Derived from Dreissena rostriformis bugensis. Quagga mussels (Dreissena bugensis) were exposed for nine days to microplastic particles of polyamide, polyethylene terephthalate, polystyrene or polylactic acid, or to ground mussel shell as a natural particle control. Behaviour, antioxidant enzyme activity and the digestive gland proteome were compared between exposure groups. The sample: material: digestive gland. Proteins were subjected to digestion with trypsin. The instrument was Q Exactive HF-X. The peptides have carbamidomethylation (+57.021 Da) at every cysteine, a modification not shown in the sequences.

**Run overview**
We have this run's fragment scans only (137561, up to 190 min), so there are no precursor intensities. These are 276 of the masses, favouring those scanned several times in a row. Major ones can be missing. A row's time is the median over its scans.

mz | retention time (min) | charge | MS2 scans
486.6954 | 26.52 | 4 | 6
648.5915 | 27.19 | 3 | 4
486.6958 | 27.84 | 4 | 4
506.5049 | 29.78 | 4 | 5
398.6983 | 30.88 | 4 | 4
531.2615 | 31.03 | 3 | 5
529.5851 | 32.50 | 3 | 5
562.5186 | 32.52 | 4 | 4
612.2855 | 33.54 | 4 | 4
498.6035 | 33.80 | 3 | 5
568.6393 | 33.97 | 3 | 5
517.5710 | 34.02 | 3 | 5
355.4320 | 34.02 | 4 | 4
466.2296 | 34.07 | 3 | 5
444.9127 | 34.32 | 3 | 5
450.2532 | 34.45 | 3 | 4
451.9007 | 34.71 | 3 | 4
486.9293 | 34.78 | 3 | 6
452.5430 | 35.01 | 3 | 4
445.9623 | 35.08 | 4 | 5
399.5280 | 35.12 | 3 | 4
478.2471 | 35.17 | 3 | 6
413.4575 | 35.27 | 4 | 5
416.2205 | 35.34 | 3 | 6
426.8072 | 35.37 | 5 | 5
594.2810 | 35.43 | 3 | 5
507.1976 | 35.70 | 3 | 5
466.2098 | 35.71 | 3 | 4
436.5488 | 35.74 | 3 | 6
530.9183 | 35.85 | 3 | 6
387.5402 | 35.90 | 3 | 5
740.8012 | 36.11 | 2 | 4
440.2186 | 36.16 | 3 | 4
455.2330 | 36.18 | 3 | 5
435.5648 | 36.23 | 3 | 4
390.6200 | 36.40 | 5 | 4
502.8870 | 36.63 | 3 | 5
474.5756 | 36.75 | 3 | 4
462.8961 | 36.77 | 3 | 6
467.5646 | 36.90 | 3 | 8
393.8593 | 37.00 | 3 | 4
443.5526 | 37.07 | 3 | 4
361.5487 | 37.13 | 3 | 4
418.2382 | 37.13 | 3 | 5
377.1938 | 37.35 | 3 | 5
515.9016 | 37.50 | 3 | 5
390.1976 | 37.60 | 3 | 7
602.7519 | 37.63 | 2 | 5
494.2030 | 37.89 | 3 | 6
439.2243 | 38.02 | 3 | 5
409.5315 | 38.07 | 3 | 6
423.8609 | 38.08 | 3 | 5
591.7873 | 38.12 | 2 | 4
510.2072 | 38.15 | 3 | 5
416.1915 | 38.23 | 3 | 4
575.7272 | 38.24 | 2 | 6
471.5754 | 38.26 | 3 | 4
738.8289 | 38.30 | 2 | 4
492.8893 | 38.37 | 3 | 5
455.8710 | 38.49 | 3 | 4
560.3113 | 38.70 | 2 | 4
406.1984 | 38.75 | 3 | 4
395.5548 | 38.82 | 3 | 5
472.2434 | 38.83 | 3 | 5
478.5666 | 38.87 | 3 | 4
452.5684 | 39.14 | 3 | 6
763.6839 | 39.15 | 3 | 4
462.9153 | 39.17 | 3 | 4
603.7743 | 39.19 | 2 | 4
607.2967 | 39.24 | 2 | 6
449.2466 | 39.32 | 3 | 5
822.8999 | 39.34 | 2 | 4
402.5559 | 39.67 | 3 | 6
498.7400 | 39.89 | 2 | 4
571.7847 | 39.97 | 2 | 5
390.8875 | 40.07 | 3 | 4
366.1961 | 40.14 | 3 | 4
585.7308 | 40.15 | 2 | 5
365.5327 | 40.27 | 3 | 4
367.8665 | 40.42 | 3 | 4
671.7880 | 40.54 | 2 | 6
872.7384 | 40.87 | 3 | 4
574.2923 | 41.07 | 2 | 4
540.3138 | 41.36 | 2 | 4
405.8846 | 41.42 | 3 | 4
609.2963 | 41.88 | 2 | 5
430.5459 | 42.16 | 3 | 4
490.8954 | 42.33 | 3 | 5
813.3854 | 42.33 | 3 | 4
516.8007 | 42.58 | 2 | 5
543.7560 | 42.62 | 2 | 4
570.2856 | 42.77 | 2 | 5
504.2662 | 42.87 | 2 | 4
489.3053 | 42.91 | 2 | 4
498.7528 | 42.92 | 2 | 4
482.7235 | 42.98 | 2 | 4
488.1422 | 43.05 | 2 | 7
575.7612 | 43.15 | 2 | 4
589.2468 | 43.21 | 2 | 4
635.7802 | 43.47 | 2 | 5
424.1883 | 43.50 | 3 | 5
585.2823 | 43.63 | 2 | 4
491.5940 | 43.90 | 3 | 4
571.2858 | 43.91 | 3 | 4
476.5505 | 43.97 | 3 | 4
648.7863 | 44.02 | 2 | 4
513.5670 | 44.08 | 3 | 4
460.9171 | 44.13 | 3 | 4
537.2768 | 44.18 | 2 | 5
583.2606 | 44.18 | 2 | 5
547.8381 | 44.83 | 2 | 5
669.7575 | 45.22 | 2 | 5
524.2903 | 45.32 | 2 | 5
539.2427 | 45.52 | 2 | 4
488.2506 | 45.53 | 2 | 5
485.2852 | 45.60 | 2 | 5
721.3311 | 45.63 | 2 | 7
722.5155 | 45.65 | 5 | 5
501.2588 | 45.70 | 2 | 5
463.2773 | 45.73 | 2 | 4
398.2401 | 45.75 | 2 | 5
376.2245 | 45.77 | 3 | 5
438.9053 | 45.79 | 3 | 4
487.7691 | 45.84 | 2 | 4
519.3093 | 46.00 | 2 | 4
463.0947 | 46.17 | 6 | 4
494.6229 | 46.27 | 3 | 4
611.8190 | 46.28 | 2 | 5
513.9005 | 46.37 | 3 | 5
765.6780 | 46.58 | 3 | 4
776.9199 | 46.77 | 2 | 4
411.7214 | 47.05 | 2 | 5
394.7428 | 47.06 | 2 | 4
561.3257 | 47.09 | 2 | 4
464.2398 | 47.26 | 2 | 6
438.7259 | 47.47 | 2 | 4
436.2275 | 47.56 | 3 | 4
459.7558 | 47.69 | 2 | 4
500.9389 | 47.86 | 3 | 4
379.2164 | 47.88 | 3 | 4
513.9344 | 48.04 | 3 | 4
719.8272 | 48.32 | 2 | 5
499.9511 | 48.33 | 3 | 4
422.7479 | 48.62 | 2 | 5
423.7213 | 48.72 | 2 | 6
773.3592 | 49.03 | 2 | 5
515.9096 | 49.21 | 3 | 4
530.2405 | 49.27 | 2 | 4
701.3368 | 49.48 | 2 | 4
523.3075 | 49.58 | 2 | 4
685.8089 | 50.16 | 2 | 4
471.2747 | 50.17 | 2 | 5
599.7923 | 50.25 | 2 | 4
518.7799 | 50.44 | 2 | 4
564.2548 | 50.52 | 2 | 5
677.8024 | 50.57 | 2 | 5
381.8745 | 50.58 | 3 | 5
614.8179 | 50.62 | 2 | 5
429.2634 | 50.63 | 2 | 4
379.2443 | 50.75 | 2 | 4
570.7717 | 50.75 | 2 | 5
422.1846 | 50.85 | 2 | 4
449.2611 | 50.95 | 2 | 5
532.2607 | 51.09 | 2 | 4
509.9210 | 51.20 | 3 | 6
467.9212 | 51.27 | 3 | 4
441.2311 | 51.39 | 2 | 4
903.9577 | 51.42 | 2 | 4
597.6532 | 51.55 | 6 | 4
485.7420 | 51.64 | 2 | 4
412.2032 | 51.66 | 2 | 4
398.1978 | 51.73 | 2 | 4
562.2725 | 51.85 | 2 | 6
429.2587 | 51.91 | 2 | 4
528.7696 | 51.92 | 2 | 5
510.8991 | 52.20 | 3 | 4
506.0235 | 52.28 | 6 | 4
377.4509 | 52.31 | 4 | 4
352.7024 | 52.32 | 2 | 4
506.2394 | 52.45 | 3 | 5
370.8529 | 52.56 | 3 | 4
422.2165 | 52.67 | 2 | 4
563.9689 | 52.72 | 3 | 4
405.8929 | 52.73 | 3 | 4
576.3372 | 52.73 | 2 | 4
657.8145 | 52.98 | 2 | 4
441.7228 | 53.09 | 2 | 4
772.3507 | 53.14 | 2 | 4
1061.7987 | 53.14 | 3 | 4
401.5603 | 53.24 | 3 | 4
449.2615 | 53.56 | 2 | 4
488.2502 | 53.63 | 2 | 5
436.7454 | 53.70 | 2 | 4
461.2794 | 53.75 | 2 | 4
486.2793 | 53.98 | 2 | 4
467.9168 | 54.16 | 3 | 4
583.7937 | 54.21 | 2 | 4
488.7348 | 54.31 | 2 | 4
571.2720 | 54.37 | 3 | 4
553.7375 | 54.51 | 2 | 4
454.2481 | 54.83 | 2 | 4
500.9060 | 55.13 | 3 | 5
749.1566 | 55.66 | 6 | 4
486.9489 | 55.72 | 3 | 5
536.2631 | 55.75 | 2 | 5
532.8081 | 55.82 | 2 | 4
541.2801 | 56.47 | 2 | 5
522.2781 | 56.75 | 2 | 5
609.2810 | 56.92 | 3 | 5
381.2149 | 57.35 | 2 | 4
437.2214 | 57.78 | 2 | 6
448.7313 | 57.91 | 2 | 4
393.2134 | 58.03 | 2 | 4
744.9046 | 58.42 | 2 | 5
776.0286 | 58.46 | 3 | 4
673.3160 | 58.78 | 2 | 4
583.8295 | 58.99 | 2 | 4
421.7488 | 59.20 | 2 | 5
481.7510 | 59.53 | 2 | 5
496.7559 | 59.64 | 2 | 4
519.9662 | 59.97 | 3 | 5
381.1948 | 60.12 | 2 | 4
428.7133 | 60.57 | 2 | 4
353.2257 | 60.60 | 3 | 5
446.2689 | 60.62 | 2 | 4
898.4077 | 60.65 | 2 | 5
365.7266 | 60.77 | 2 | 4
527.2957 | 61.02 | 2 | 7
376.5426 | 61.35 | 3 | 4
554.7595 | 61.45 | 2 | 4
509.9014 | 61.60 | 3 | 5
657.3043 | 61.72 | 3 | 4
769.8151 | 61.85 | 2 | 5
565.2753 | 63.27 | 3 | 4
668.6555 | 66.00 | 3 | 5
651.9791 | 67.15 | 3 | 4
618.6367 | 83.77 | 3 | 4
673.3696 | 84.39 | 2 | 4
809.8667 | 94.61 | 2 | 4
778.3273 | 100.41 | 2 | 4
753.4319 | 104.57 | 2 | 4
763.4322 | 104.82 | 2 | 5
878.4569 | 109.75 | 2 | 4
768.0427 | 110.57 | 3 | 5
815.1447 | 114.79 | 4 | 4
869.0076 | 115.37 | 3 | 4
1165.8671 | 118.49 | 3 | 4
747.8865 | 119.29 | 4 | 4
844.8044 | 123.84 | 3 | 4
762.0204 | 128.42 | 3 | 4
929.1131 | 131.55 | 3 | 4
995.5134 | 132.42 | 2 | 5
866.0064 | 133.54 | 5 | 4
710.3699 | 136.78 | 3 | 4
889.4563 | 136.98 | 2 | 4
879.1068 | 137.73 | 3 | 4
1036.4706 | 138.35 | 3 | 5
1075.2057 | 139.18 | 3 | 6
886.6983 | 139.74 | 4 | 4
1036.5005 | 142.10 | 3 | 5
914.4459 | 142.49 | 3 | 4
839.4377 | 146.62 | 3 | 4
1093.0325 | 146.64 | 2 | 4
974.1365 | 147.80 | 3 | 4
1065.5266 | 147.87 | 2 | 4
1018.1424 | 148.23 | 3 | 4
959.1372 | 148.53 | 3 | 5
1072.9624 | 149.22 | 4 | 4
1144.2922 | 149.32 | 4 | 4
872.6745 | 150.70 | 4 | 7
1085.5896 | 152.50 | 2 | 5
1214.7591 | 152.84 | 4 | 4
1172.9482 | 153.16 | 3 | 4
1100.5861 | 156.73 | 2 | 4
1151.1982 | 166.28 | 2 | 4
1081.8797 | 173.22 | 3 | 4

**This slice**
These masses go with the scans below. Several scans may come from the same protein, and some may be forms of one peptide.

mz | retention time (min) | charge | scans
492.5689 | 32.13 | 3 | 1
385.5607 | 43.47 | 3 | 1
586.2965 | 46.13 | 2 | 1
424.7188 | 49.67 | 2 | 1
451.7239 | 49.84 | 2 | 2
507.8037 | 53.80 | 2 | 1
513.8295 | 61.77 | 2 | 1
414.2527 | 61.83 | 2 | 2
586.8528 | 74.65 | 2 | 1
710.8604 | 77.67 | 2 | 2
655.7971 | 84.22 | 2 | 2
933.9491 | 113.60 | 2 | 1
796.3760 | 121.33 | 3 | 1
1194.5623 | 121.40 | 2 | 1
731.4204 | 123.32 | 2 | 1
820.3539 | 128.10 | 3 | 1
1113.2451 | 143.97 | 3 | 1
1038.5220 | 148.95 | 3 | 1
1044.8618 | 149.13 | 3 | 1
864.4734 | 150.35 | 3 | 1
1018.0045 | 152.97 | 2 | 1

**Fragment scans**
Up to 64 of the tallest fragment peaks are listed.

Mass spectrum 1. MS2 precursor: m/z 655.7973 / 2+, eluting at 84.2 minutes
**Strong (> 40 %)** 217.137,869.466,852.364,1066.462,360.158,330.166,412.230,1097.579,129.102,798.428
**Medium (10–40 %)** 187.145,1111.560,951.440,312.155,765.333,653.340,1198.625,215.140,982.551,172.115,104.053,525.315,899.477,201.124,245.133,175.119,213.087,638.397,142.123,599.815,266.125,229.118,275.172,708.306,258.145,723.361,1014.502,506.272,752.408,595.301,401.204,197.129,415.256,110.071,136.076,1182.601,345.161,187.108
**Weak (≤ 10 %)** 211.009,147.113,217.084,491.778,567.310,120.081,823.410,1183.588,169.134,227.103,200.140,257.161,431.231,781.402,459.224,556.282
Leading candidate: MLDVM[+15.9949]DVN[+0.9840]TQK [probable, 85%]; or something else [outside chance, 15%]
Source protein: [histone H3]-dimethyl-L-lysine(36) demethylase (DPMN_010555, A0A9D4RZ72, Dreissena polymorpha)
Peaks accounted for:
| m/z | ion |
|---|---|
| 104.053 | immonium M |
| 129.102 | y1-H2O+ |
| 147.113 | y1+ |
| 217.137 | a2+ |
| 245.133 | b2+ |
| 257.161 | y2-H2O+ |
| 258.145 | y2-NH3+ |
| 275.172 | y2+ |
| 360.158 | b3+ |
| 431.231 | a4+ |
| 459.224 | b4+ |
| 852.364 | y7+ |
| 951.440 | y8+ |
| 1066.462 | y9+ |

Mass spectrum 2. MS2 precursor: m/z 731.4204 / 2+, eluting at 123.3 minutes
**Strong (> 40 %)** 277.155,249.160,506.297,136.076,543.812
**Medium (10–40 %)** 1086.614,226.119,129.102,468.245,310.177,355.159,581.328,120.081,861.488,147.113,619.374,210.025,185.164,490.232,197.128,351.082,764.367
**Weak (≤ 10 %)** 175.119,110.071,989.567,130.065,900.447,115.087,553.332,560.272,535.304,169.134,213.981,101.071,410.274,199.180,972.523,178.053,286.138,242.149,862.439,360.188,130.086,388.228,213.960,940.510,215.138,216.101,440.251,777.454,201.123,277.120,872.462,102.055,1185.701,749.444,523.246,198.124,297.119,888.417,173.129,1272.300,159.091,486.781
Leading candidate: LYVPQELLPVYK [secure, 98%]
Source protein: Pyridoxal kinase (DPMN_013204, A0A9D4S1M7, Dreissena polymorpha)
Peaks accounted for:
| m/z | ion |
|---|---|
| 101.071 | immonium Q |
| 102.055 | immonium E |
| 129.102 | y1-H2O+ |
| 130.086 | y1-NH3+ |
| 136.076 | immonium Y |
| 147.113 | y1+ |
| 169.134 | internal VP-CO |
| 197.128 | internal VP |
| 198.124 | internal PQ-CO |
| 226.119 | internal PQ |
| 249.160 | a2+ |
| 277.155 | b2+ |
| 310.177 | y2+ |
| 355.159 | internal PQE |
| 468.245 | internal PQEL |
| 486.781 | y8-NH3++ |
| 506.297 | y4+ |
| 535.304 | y9-NH3++ |
| 543.812 | y9++ |
| 581.328 | internal PQELL |
| 619.374 | y5+ |
| 989.567 | y8+ |
| 1086.614 | y9+ |
| 1185.701 | y10+ |

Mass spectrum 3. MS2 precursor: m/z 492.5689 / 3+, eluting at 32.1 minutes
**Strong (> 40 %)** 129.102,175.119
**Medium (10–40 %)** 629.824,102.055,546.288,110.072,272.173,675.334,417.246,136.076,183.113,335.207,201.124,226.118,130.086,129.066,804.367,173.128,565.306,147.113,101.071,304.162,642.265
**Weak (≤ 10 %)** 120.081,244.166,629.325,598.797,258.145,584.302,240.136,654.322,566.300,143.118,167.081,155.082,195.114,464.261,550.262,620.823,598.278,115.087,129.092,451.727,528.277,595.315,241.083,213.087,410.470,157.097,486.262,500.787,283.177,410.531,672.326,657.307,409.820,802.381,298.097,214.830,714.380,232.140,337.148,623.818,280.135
Leading candidate: AGNKEATEEELER [secure, 99%]
Source protein: Cullin family profile domain-containing protein (DPMN_143886, A0A9D4GDW0, Dreissena polymorpha)
Peaks accounted for:
| m/z | ion |
|---|---|
| 101.071 | a2+ |
| 102.055 | immonium E |
| 129.066 | b2+ |
| 175.119 | y1+ |
| 304.162 | y2+ |
| 417.246 | y3+ |
| 528.277 | y4-H2O+ |
| 546.288 | y4+ |
| 654.322 | b7-H2O+ |
| 672.326 | b7+ |
| 675.334 | y5+ |
| 804.367 | y6+ |

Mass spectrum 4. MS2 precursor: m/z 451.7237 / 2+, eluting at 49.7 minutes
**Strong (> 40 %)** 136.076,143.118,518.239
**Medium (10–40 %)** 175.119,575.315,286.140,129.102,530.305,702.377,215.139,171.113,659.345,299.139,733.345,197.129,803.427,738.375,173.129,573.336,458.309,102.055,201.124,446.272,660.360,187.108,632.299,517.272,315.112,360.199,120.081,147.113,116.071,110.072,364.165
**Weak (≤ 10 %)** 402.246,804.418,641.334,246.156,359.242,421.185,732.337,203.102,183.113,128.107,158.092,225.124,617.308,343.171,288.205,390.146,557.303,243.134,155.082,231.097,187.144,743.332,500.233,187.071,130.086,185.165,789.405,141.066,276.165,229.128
Leading candidate: GIDVPGCGK [secure, 99%]
Source protein: Splicing factor U2AF subunit (DPMN_024274, A0A9D4RC58, Dreissena polymorpha)
Peaks accounted for:
| m/z | ion |
|---|---|
| 129.102 | y1-H2O+ |
| 130.086 | y1-NH3+ |
| 143.118 | a2+ |
| 147.113 | y1+ |
| 171.113 | b2+ |
| 187.108 | y2-NH3+ |
| 286.140 | b3+ |
| 315.112 | internal PGC |
| 364.165 | y3+ |
| 421.185 | y4+ |
| 518.239 | y5+ |
| 617.308 | y6+ |
| 732.337 | y7+ |

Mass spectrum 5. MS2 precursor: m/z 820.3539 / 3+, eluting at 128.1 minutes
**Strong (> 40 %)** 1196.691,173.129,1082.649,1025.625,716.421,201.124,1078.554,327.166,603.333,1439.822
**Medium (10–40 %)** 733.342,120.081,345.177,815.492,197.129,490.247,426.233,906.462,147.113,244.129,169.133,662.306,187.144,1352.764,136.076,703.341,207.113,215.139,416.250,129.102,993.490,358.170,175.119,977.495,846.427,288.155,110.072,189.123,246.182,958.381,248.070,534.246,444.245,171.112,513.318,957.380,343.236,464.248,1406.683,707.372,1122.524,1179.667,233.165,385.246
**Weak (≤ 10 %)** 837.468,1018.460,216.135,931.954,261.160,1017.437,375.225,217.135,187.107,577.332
Leading candidate: SCLDLVGECGDMEFLAQQACR [probable, 90%]
Source protein: Ion transport domain-containing protein (DPMN_100001, A0A9D4LGK3, Dreissena polymorpha)
Peaks accounted for:
| m/z | ion |
|---|---|
| 120.081 | immonium F |
| 175.119 | y1+ |
| 248.070 | b2+ |
| 534.246 | y4+ |
| 662.306 | y5+ |
| 733.342 | y6+ |
| 846.427 | y7+ |
| 993.490 | y8+ |
Looks chimeric with: TVSGVNGPLVILDEVK/2 at m/z 820.47, with y1+ 147.113, b2+ 201.124, y2+ 246.182, b3+ 288.155, b4+ 345.177, y3+ 375.225, b5+ 444.245, y5+ 603.333, y6+ 716.421, y7+ 815.492, y9+ 1025.625, y10+ 1082.649, y11+ 1196.691, y14+ 1439.822

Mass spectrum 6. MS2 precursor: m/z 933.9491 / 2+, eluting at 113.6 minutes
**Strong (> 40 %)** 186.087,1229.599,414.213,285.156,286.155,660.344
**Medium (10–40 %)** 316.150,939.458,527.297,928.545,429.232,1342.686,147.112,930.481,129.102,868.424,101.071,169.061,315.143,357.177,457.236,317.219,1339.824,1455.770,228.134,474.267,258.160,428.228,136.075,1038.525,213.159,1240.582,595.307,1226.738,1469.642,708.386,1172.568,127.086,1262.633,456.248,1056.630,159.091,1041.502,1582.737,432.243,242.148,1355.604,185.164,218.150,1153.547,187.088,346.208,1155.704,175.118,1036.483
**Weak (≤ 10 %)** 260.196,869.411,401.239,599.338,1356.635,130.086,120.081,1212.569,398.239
Leading candidate: GQVLNDSDVACLYDGLK [secure, 99%]
Source protein: Pyridoxal kinase (DPMN_013204, A0A9D4S1M7, Dreissena polymorpha)
Peaks accounted for:
| m/z | ion |
|---|---|
| 101.071 | immonium Q |
| 129.102 | y1-H2O+ |
| 130.086 | y1-NH3+ |
| 136.075 | immonium Y |
| 147.112 | y1+ |
| 169.061 | b2-NH3+ |
| 186.087 | b2+ |
| 260.196 | y2+ |
| 285.156 | b3+ |
| 317.219 | y3+ |
| 398.239 | b4+ |
| 432.243 | y4+ |
| 595.307 | y5+ |
| 708.386 | y6+ |
| 868.424 | y7+ |
| 939.458 | y8+ |
| 1038.525 | y9+ |
| 1153.547 | y10+ |
| 1240.582 | y11+ |
| 1355.604 | y12+ |
| 1469.642 | y13+ |
| 1582.737 | y14+ |

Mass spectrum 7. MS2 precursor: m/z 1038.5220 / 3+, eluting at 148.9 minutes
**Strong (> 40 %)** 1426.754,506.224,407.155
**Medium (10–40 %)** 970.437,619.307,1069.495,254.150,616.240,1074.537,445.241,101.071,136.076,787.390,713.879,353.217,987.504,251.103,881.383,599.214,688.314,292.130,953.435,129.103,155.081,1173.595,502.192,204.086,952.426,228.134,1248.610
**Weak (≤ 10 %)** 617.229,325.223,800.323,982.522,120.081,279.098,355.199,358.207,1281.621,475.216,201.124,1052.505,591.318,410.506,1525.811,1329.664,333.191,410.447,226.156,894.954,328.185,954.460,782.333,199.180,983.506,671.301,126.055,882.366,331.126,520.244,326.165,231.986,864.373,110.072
Leading candidate: DYQVLPGMSENPSVAVPGVVSTVVQDSPNK [probable, 90%]
Source protein: Splicing factor U2AF subunit (DPMN_024274, A0A9D4RC58, Dreissena polymorpha)
Peaks accounted for:
| m/z | ion |
|---|---|
| 101.071 | immonium Q |
| 129.103 | y1-H2O+ |
| 136.076 | immonium Y |
| 155.081 | internal PG |
| 201.124 | internal TV |
| 228.134 | internal QV |
| 251.103 | a2+ |
| 254.150 | internal VPG |
| 279.098 | b2+ |
| 292.130 | internal YQ |
| 331.126 | internal SEN |
| 353.217 | internal VPGV |
| 355.199 | internal PSVA |
| 358.207 | y3+ |
| 407.155 | b3+ |
| 445.241 | y4+ |
| 502.192 | internal PGMSE |
| 506.224 | b4+ |
| 616.240 | internal PGMSEN |
| 619.307 | b5+ |
| 671.301 | y6-NH3+ |
| 688.314 | y6+ |
| 713.879 | y14++ |
| 787.390 | y7+ |
| 987.504 | y9+ |
| 1074.537 | y10+ |
| 1173.595 | y11+ |
| 1426.754 | y14+ |
| 1525.811 | y15+ |

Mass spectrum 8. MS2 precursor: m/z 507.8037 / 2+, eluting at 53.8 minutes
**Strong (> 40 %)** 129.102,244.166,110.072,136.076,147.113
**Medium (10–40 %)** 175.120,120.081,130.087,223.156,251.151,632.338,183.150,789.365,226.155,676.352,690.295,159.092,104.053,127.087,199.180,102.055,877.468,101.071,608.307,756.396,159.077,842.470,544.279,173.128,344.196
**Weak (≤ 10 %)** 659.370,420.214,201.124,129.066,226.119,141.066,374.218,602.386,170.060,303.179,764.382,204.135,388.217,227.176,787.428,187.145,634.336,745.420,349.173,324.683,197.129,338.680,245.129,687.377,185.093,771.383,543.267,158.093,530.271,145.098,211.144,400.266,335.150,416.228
Leading candidate: KVEAPFVPK [probable, 90%]
Source protein: cAMP-dependent protein kinase (DPMN_091467, A0A9D4R011, Dreissena polymorpha)
Peaks accounted for:
| m/z | ion |
|---|---|
| 102.055 | immonium E |
| 120.081 | immonium F |
| 129.102 | y1-H2O+ |
| 130.087 | y1-NH3+ |
| 147.113 | y1+ |
| 211.144 | b2-NH3+ |
| 226.155 | y2-H2O+ |
| 244.166 | y2+ |
| 787.428 | y7+ |

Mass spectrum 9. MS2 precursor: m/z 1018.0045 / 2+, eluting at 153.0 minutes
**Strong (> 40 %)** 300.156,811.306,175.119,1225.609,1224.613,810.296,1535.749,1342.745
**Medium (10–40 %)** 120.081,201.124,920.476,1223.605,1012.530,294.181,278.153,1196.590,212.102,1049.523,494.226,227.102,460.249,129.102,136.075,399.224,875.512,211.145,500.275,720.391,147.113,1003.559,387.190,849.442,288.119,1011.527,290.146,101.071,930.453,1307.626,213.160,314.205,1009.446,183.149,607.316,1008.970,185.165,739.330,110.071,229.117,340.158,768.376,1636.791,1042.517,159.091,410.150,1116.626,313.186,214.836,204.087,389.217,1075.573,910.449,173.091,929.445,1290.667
Leading candidate: ADIVTPNQFEAELLTDMK [secure, 99%]
Source protein: Pyridoxal kinase (DPMN_013204, A0A9D4S1M7, Dreissena polymorpha)
Peaks accounted for:
| m/z | ion |
|---|---|
| 101.071 | immonium Q |
| 120.081 | immonium F |
| 129.102 | y1-H2O+ |
| 147.113 | y1+ |
| 278.153 | y2+ |
| 300.156 | b3+ |
| 314.205 | internal IVT |
| 399.224 | b4+ |
| 494.226 | y4+ |
| 500.275 | b5+ |
| 607.316 | y5+ |
| 720.391 | y6+ |
| 768.376 | y13++ |
| 849.442 | y7+ |
| 920.476 | y8+ |
| 1049.523 | y9+ |
| 1196.590 | y10+ |
| 1307.626 | y11-NH3+ |
| 1535.749 | y13+ |
| 1636.791 | y14+ |

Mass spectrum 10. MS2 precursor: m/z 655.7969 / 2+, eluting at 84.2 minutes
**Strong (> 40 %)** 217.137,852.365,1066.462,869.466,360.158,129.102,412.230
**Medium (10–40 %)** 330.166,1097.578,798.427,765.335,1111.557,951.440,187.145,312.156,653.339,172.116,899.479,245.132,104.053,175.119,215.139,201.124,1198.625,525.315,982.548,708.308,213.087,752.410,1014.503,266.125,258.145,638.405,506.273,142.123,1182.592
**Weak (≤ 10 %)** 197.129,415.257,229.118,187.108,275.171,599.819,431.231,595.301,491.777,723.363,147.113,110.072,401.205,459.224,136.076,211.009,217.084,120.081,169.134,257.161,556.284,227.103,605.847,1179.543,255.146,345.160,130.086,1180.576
The same precursor as scan 1 and at about the same time. Shared peaks include that scan's b2+, b3+, b4+, y1+, y2+, y7+, y8+ and y9+.
Leading candidate: MLDVM[+15.9949]DVN[+0.9840]TQK [favoured, 80%]; or something else [outside chance, 20%]
Source protein: [histone H3]-dimethyl-L-lysine(36) demethylase (DPMN_010555, A0A9D4RZ72, Dreissena polymorpha), if the peptide is right
Peaks accounted for:
| m/z | ion |
|---|---|
| 104.053 | immonium M |
| 129.102 | y1-H2O+ |
| 130.086 | y1-NH3+ |
| 147.113 | y1+ |
| 217.137 | a2+ |
| 245.132 | b2+ |
| 257.161 | y2-H2O+ |
| 258.145 | y2-NH3+ |
| 275.171 | y2+ |
| 360.158 | b3+ |
| 431.231 | a4+ |
| 459.224 | b4+ |
| 852.365 | y7+ |
| 951.440 | y8+ |
| 1066.462 | y9+ |
| 1179.543 | y10+ |

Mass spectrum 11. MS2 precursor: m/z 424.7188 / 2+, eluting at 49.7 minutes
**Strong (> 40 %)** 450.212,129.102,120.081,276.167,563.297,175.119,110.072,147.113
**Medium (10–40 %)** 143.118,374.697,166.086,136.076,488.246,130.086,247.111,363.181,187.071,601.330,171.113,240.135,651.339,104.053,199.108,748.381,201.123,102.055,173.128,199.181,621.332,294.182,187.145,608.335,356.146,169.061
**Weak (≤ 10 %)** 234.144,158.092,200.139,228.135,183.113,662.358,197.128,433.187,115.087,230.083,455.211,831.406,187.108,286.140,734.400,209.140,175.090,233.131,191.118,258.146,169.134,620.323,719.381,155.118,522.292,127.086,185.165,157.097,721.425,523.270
Leading candidate: EGVISGMR [probable, 95%]
Source protein: 2'-phosphotransferase (DPMN_099354, A0A9D4LDW4, Dreissena polymorpha)
Peaks accounted for:
| m/z | ion |
|---|---|
| 102.055 | a1+ |
| 104.053 | immonium M |
| 158.092 | y1-NH3+ |
| 169.061 | b2-H2O+ |
| 175.119 | y1+ |
| 187.071 | b2+ |
| 258.146 | a3+ |
| 286.140 | b3+ |
| 363.181 | y3+ |
| 433.187 | y4-NH3+ |
| 450.212 | y4+ |
| 563.297 | y5+ |
| 662.358 | y6+ |
| 719.381 | y7+ |

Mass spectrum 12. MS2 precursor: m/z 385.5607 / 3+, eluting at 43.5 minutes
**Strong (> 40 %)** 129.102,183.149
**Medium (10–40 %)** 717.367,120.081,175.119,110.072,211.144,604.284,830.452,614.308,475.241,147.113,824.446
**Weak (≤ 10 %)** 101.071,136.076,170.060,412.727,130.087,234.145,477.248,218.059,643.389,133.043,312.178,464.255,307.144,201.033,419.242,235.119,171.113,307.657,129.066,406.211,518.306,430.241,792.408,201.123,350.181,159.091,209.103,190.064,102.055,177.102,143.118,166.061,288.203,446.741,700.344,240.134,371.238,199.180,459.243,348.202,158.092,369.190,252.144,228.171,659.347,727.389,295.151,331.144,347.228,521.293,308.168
Leading candidate: VKPLLEYHR [secure, 99%]
Source protein: GDP-fucose protein O-fucosyltransferase 1 (DPMN_165143, A0A9D4IW36, Dreissena polymorpha)
Peaks accounted for:
| m/z | ion |
|---|---|
| 102.055 | immonium E |
| 110.072 | immonium H |
| 136.076 | immonium Y |
| 158.092 | y1-NH3+ |
| 175.119 | y1+ |
| 211.144 | b2-NH3+ |
| 228.171 | b2+ |
| 295.151 | y2-NH3+ |
| 312.178 | y2+ |
| 350.181 | y5-H2O++ |
| 464.255 | y7++ |
| 475.241 | y3+ |
| 604.284 | y4+ |
| 700.344 | y5-NH3+ |
| 717.367 | y5+ |
| 830.452 | y6+ |
Looks chimeric with: LGCPIHAVCK/3 at m/z 385.53, with y1+ 147.113, b2+ 171.113, y2+ 307.144, b3+ 331.144, y3+ 406.211, y4+ 477.248, y5+ 614.308, y6+ 727.389, y7+ 824.446

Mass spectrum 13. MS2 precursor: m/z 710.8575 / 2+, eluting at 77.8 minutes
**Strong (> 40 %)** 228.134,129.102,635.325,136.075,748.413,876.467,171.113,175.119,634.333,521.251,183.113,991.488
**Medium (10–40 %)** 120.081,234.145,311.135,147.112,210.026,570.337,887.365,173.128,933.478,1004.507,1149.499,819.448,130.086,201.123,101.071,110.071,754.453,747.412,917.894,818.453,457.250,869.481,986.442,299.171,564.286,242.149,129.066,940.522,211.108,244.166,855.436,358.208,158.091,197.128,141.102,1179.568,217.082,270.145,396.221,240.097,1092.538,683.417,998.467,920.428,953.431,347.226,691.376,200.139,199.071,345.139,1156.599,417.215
Leading candidate: ISSEADALLAM[+15.9949]QR [secure, 99%]
Source protein: Pyridoxal kinase (DPMN_013204, A0A9D4S1M7, Dreissena polymorpha)
Peaks accounted for:
| m/z | ion |
|---|---|
| 101.071 | immonium Q |
| 158.091 | y1-NH3+ |
| 173.128 | a2+ |
| 175.119 | y1+ |
| 183.113 | b2-H2O+ |
| 201.123 | b2+ |
| 270.145 | b3-H2O+ |
| 457.250 | y4-CH4SO+ |
| 521.251 | y4+ |
| 570.337 | y5-CH4SO+ |
| 634.333 | y5+ |
| 683.417 | y6-CH4SO+ |
| 747.412 | y6+ |
| 754.453 | y7-CH4SO+ |
| 818.453 | y7+ |
| 869.481 | y8-CH4SO+ |
| 933.478 | y8+ |
| 940.522 | y9-CH4SO+ |
| 1004.507 | y9+ |
| 1156.599 | y11-CH4SO+ |

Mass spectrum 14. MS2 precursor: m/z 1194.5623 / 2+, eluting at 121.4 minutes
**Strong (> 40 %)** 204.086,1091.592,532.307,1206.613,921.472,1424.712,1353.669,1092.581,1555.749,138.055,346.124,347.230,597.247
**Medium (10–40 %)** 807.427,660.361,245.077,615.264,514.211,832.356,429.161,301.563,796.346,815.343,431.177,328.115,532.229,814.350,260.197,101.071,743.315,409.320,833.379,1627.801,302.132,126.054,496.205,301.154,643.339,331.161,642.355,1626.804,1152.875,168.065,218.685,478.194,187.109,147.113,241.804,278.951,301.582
Leading candidate: SVDETTQAMAFDGINFQGQSLK as its M+1 isotope [secure, 99%]
Source protein: Splicing factor U2AF subunit (DPMN_024274, A0A9D4RC58, Dreissena polymorpha)
Peaks accounted for:
| m/z | ion |
|---|---|
| 101.071 | immonium Q |
| 147.113 | y1+ |
| 187.109 | b2+ |
| 245.077 | internal DE |
| 260.197 | y2+ |
| 302.132 | b3+ |
| 328.115 | internal DET-H2O |
| 331.161 | internal TTQ |
| 346.124 | internal DET |
| 347.230 | y3+ |
| 431.177 | b4+ |
| 514.211 | b5-H2O+ |
| 532.229 | b5+ |
| 532.307 | y5+ |
| 615.264 | b6-H2O+ |
| 642.355 | y6-H2O+ |
| 643.339 | y6-NH3+ |
| 660.361 | y6+ |
| 743.315 | b7-H2O+ |
| 807.427 | y7+ |
| 814.350 | b8-H2O+ |
| 815.343 | b8-NH3+ |
| 832.356 | b8+ |
| 921.472 | y8+ |
| 1091.592 | y10+ |
| 1206.613 | y11+ |
| 1353.669 | y12+ |
| 1424.712 | y13+ |
| 1555.749 | y14+ |
| 1626.804 | y15+ |
| 1627.801 | y15+ M+1 |

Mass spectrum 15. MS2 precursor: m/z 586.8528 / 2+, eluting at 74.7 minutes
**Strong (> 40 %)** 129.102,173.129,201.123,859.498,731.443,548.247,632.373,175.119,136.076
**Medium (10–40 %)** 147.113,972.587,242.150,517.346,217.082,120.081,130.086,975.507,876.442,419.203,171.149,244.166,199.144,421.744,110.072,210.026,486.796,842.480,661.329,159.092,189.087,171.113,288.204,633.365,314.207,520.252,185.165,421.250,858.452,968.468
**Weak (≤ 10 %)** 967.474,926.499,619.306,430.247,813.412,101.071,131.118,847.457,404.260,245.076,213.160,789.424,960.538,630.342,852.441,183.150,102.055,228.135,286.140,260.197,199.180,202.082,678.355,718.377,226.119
Leading candidate: SLLQVDLTKR [secure, 99%]
Source protein: cAMP-dependent protein kinase (DPMN_091467, A0A9D4R011, Dreissena polymorpha)
Peaks accounted for:
| m/z | ion |
|---|---|
| 101.071 | immonium Q |
| 173.129 | a2+ |
| 175.119 | y1+ |
| 201.123 | b2+ |
| 314.207 | b3+ |
| 404.260 | y3+ |
| 421.250 | y7-H2O++ |
| 421.744 | y7-NH3++ |
| 486.796 | y8++ |
| 517.346 | y4+ |
| 632.373 | y5+ |
| 731.443 | y6+ |
| 842.480 | y7-NH3+ |
| 859.498 | y7+ |
| 972.587 | y8+ |

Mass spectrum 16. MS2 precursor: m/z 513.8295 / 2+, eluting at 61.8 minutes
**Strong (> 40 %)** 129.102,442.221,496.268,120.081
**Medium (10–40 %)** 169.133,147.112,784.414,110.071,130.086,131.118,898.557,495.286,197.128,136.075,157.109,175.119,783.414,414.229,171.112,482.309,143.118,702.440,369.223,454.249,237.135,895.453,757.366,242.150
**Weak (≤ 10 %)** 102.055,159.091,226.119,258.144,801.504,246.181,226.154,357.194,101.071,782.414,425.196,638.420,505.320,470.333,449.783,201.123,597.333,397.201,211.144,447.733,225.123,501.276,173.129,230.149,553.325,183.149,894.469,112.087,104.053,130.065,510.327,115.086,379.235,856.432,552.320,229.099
Leading candidate: KPVISLIEK [probable, 90%]
Source protein: Cullin family profile domain-containing protein (DPMN_143886, A0A9D4GDW0, Dreissena polymorpha)
Peaks accounted for:
| m/z | ion |
|---|---|
| 102.055 | immonium E |
| 129.102 | y1-H2O+ |
| 130.086 | y1-NH3+ |
| 147.112 | y1+ |
| 211.144 | b4-NH3++ |
| 226.154 | b2+ |
| 258.144 | y2-H2O+ |
| 449.783 | y8++ |
| 505.320 | prec-NH3++ |
| 638.420 | b6+ |
| 702.440 | y6+ |
| 801.504 | y7+ |
| 898.557 | y8+ |

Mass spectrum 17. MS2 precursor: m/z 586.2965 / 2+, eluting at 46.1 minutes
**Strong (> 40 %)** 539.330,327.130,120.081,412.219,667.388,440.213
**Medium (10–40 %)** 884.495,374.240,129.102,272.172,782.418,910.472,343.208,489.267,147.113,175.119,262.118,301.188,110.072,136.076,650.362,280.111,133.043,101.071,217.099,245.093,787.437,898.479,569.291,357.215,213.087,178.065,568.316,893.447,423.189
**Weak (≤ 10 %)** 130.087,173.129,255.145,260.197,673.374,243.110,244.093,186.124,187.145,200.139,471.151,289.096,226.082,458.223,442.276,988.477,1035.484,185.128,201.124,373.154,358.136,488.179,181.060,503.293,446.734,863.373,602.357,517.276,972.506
Leading candidate: FNQDQPVAPR [secure, 99%]
Source protein: Protein YIF1 (DPMN_093895, A0A9D4R1F5, Dreissena polymorpha)
Peaks accounted for:
| m/z | ion |
|---|---|
| 101.071 | immonium Q |
| 120.081 | immonium F |
| 175.119 | y1+ |
| 245.093 | b2-NH3+ |
| 255.145 | y2-NH3+ |
| 262.118 | b2+ |
| 272.172 | y2+ |
| 343.208 | y3+ |
| 358.136 | internal NQD |
| 373.154 | b3-NH3+ |
| 440.213 | internal DQPV |
| 442.276 | y4+ |
| 446.734 | y8-H2O++ |
| 488.179 | b4-NH3+ |
| 539.330 | y5+ |
| 650.362 | y6-NH3+ |
| 667.388 | y6+ |
| 782.418 | y7+ |
| 893.447 | y8-NH3+ |
| 910.472 | y8+ |

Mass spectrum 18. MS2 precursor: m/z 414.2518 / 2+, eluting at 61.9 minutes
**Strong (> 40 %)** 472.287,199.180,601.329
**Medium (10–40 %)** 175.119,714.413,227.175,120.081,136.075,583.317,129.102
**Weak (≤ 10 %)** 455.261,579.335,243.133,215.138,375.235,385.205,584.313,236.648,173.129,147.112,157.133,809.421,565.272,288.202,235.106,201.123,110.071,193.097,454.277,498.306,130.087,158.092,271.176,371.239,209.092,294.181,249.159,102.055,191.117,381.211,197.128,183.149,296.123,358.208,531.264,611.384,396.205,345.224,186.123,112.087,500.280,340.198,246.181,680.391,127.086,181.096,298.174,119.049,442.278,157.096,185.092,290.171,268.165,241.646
Leading candidate: LLEPSLR [uncertain, 50%]; or IIEPSLR [uncertain, 50%]
Source protein: Uncharacterized protein (DPMN_123727, A0A9D4JT57, Dreissena polymorpha)
Peaks accounted for under the best match:
| m/z | ion |
|---|---|
| 102.055 | immonium E |
| 112.087 | immonium R-NH3 |
| 157.096 | internal PS-CO |
| 158.092 | y1-NH3+ |
| 173.129 | internal SL-CO |
| 175.119 | y1+ |
| 185.092 | internal PS |
| 199.180 | a2+ |
| 201.123 | internal SL |
| 215.138 | internal LE-CO |
| 227.175 | b2+ |
| 236.648 | y4++ |
| 243.133 | internal LE |
| 271.176 | y2-NH3+ |
| 288.202 | y2+ |
| 298.174 | internal PSL |
| 358.208 | y3-NH3+ |
| 375.235 | y3+ |
| 454.277 | y4-H2O+ |
| 455.261 | y4-NH3+ |
| 472.287 | y4+ |
| 583.317 | y5-H2O+ |
| 601.329 | y5+ |
| 714.413 | y6+ |

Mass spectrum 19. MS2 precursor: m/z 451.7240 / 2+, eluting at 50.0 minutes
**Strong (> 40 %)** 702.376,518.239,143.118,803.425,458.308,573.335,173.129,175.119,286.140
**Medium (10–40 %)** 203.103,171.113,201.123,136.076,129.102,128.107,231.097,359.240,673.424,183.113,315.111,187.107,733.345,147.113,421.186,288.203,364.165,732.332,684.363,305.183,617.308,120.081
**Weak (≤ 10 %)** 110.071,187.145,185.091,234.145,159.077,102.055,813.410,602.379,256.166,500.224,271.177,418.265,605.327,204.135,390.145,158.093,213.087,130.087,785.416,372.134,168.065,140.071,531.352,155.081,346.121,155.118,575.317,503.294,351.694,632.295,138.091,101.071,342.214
Same precursor as scan 4 and at about the same time. Shared peaks include that scan's b2+, b3+, y1+, y3+, y4+, y5+, y6+ and y7+.
Leading candidate: GIDVPGCGK [secure, 99%]
Source protein: Splicing factor U2AF subunit (DPMN_024274, A0A9D4RC58, Dreissena polymorpha)
Peaks accounted for:
| m/z | ion |
|---|---|
| 129.102 | y1-H2O+ |
| 130.087 | y1-NH3+ |
| 143.118 | a2+ |
| 147.113 | y1+ |
| 171.113 | b2+ |
| 187.107 | y2-NH3+ |
| 204.135 | y2+ |
| 286.140 | b3+ |
| 315.111 | internal PGC |
| 364.165 | y3+ |
| 372.134 | internal PGCG |
| 421.186 | y4+ |
| 518.239 | y5+ |
| 617.308 | y6+ |
| 732.332 | y7+ |
Looks chimeric with: TEAALLASK/2 at m/z 452.26, with b2+ 231.097, y2+ 234.145, y3+ 305.183, y4+ 418.265, y5+ 531.352, y7+ 673.424

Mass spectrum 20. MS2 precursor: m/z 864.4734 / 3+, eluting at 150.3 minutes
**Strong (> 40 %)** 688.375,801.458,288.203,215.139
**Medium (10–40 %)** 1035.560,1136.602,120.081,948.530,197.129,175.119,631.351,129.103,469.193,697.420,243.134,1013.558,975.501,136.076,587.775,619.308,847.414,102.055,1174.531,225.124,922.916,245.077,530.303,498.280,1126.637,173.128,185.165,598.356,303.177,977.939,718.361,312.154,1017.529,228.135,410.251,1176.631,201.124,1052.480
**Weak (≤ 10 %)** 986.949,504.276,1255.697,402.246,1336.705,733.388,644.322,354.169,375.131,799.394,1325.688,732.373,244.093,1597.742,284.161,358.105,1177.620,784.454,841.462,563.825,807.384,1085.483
Leading candidate: KVQELVGSTALESLTSFIGTQVQR [secure, 99%]
Source protein: Uncharacterized protein (DPMN_111678, A0A9D4KEX0, Dreissena polymorpha)
Peaks accounted for:
| m/z | ion |
|---|---|
| 102.055 | immonium E |
| 120.081 | immonium F |
| 173.128 | internal SL-CO |
| 175.119 | y1+ |
| 197.129 | internal LT-H2O |
| 201.124 | internal SL |
| 215.139 | internal LT |
| 225.124 | internal EL-H2O |
| 228.135 | internal VQ |
| 243.134 | internal EL |
| 303.177 | y2+ |
| 402.246 | y3+ |
| 498.280 | b10-H2O++ |
| 530.303 | y4+ |
| 563.825 | b11++ |
| 598.356 | b5+ |
| 631.351 | y5+ |
| 688.375 | y6+ |
| 697.420 | b6+ |
| 733.388 | y13++ |
| 801.458 | y7+ |
| 841.462 | b8+ |
| 948.530 | y8+ |
| 1013.558 | b10+ |
| 1017.529 | y9-H2O+ |
| 1035.560 | y9+ |
| 1126.637 | b11+ |
| 1136.602 | y10+ |
| 1255.697 | b12+ |
| 1325.688 | b13-NH3+ |
| 1336.705 | y12+ |

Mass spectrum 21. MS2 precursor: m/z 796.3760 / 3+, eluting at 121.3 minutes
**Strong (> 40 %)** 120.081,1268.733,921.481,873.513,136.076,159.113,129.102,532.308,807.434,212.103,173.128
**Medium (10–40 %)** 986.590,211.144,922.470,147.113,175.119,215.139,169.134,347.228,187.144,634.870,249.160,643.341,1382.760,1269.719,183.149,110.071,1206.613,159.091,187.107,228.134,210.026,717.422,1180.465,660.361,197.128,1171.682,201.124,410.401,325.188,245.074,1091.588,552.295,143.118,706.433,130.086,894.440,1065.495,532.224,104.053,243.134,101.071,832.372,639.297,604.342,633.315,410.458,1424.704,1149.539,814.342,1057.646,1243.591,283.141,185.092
Leading candidate: SVDETTQAMAFDGINFQGQSLK [secure, 99%]
Source protein: Splicing factor U2AF subunit (DPMN_024274, A0A9D4RC58, Dreissena polymorpha)
Peaks accounted for:
| m/z | ion |
|---|---|
| 101.071 | immonium Q |
| 104.053 | immonium M |
| 120.081 | immonium F |
| 129.102 | y1-H2O+ |
| 130.086 | y1-NH3+ |
| 147.113 | y1+ |
| 159.113 | a2+ |
| 187.107 | b2+ |
| 347.228 | y3+ |
| 532.224 | b5+ |
| 532.308 | y5+ |
| 643.341 | y6-NH3+ |
| 660.361 | y6+ |
| 807.434 | y7+ |
| 814.342 | b8-H2O+ |
| 832.372 | b8+ |
| 921.481 | y8+ |
| 1091.588 | y10+ |
| 1206.613 | y11+ |
| 1424.704 | y13+ |
Looks chimeric with: LPNPNALGVLTTLNR/2 at m/z 796.96, with y1+ 175.119, b2+ 211.144, b3+ 325.188, y5+ 604.342, y6+ 717.422, y8+ 873.513, y11+ 1171.682, y12+ 1268.733

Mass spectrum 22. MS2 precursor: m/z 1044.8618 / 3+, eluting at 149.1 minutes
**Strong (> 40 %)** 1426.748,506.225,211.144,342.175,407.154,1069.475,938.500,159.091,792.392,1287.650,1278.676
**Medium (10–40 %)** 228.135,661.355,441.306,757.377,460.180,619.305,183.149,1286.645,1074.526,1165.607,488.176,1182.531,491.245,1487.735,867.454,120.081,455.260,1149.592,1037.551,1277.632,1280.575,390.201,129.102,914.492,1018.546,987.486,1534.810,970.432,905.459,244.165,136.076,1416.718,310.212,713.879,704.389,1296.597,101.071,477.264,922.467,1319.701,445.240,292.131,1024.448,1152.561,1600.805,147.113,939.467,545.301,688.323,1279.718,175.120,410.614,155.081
Leading candidate: DYQVLP[+15.9949]GMSENPSVAVPGVVSTVVQDSPNK as its M+3 isotope [uncertain, 60%]; or DYQVLPGM[+15.9949]SENPSVAVPGVVSTVVQDSPNK as its M+3 isotope [outside chance, 25%]; or something else [outside chance, 15%]
Source protein: Splicing factor U2AF subunit (DPMN_024274, A0A9D4RC58, Dreissena polymorpha)
Peaks accounted for under the best match:
| m/z | ion |
|---|---|
| 101.071 | immonium Q |
| 129.102 | y1-H2O+ |
| 136.076 | immonium Y |
| 147.113 | y1+ |
| 407.154 | b3+ |
| 445.240 | y4+ |
| 506.225 | b4+ |
| 619.305 | b5+ |
| 688.323 | y6+ |
| 713.879 | y14++ |
| 1074.526 | y10+ |
| 1426.748 | y14+ |

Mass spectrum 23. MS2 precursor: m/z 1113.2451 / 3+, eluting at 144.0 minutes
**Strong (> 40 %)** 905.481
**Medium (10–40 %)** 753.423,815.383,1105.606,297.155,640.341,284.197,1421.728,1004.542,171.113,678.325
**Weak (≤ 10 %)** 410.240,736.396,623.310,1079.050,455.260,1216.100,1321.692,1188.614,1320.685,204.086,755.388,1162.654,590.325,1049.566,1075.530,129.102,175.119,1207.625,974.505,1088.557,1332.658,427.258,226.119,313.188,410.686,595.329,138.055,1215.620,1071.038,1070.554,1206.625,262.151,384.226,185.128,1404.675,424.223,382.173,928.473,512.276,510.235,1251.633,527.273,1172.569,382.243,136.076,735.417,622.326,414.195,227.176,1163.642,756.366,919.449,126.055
Leading candidate: ALQAAGQIPQAIPMPTTNITNTTVPFAGSAISR [probable, 90%]
Source protein: Splicing factor U2AF subunit (DPMN_024274, A0A9D4RC58, Dreissena polymorpha)
Peaks accounted for:
| m/z | ion |
|---|---|
| 175.119 | y1+ |
| 185.128 | b2+ |
| 226.119 | internal PQ |
| 262.151 | y2+ |
| 297.155 | internal PQA |
| 313.188 | b3+ |
| 384.226 | b4+ |
| 410.240 | internal IPQA |
| 414.195 | internal PTTN |
| 455.260 | b5+ |
| 512.276 | b6+ |
| 590.325 | y6+ |
| 622.326 | b7-H2O+ |
| 623.310 | b7-NH3+ |
| 640.341 | b7+ |
| 735.417 | b8-H2O+ |
| 736.396 | b8-NH3+ |
| 753.423 | b8+ |
| 905.481 | y9+ |
| 974.505 | y19++ |
| 1004.542 | y10+ |
| 1049.566 | b11+ |
| 1088.557 | y21++ |
| 1105.606 | y11+ |
| 1162.654 | b12+ |
| 1188.614 | y12-H2O+ |
| 1206.625 | y12+ |
| 1207.625 | y12+ M+1 |
| 1320.685 | y13+ |
| 1321.692 | y13+ M+1 |
| 1421.728 | y14+ |

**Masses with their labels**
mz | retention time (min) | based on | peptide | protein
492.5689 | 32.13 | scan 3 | AGNKEATEEELER | Cullin family profile domain-containing protein (A0A9D4GDW0)
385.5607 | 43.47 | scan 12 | VKPLLEYHR | GDP-fucose protein O-fucosyltransferase 1 (A0A9D4IW36)
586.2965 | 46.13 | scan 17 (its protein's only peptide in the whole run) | FNQDQPVAPR | Protein YIF1 (A0A9D4R1F5) (rests on one peptide)
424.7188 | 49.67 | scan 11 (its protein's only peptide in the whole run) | EGVISGMR | 2'-phosphotransferase (A0A9D4LDW4) (rests on one peptide)
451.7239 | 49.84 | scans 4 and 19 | GIDVPGCGK | Splicing factor U2AF subunit (A0A9D4RC58)
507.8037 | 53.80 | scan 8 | KVEAPFVPK | cAMP-dependent protein kinase (A0A9D4R011)
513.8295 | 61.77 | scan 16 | KPVISLIEK | Cullin family profile domain-containing protein (A0A9D4GDW0)
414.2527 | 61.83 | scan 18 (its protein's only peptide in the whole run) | LLEPSLR (I or L uncertain) | Uncharacterized protein (A0A9D4JT57) (rests on one peptide)
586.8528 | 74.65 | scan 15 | SLLQVDLTKR | cAMP-dependent protein kinase (A0A9D4R011)
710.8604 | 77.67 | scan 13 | ISSEADALLAM[+15.9949]QR | Pyridoxal kinase (A0A9D4S1M7)
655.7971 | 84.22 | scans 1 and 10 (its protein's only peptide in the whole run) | MLDVM[+15.9949]DVN[+0.9840]TQK | [histone H3]-dimethyl-L-lysine(36) demethylase (A0A9D4RZ72) (rests on one peptide)
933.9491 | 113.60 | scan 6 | GQVLNDSDVACLYDGLK | Pyridoxal kinase (A0A9D4S1M7)
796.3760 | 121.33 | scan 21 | SVDETTQAMAFDGINFQGQSLK | Splicing factor U2AF subunit (A0A9D4RC58)
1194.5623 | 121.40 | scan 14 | SVDETTQAMAFDGINFQGQSLK as its M+1 isotope | Splicing factor U2AF subunit (A0A9D4RC58)
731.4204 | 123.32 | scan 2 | LYVPQELLPVYK | Pyridoxal kinase (A0A9D4S1M7)
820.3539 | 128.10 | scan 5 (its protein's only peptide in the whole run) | SCLDLVGECGDMEFLAQQACR | Ion transport domain-containing protein (A0A9D4LGK3) (rests on one peptide)
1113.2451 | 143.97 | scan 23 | ALQAAGQIPQAIPMPTTNITNTTVPFAGSAISR | Splicing factor U2AF subunit (A0A9D4RC58)
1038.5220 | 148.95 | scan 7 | DYQVLPGMSENPSVAVPGVVSTVVQDSPNK | Splicing factor U2AF subunit (A0A9D4RC58)
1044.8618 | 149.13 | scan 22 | DYQVLP[+15.9949]GMSENPSVAVPGVVSTVVQDSPNK as its M+3 isotope (site uncertain) | Splicing factor U2AF subunit (A0A9D4RC58)
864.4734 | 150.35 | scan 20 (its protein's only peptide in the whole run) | KVQELVGSTALESLTSFIGTQVQR | Uncharacterized protein (A0A9D4KEX0) (rests on one peptide)
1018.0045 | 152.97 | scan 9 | ADIVTPNQFEAELLTDMK | Pyridoxal kinase (A0A9D4S1M7)

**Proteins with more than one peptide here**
- Scans 2, 6, 9 and 13: 4 peptides of Pyridoxal kinase (DPMN_013204, A0A9D4S1M7, Dreissena polymorpha). These scans cover residues 53-69, 122-133 and 140-170 of its 300 residues.
- Scans 3 and 16: 2 peptides of Cullin family profile domain-containing protein (DPMN_143886, A0A9D4GDW0, Dreissena polymorpha). These scans cover residues 314-322 and 453-465 of its 618 residues.
- Scans 4, 7, 14, 19, 21, 22 and 23: 4 peptides of Splicing factor U2AF subunit (DPMN_024274, A0A9D4RC58, Dreissena polymorpha). These scans cover residues 97-129, 187-208, 214-243 and 399-407 of its 450 residues.
- Scans 8 and 15: 2 peptides of cAMP-dependent protein kinase (DPMN_091467, A0A9D4R011, Dreissena polymorpha). These scans cover residues 274-283 and 312-320 of its 353 residues.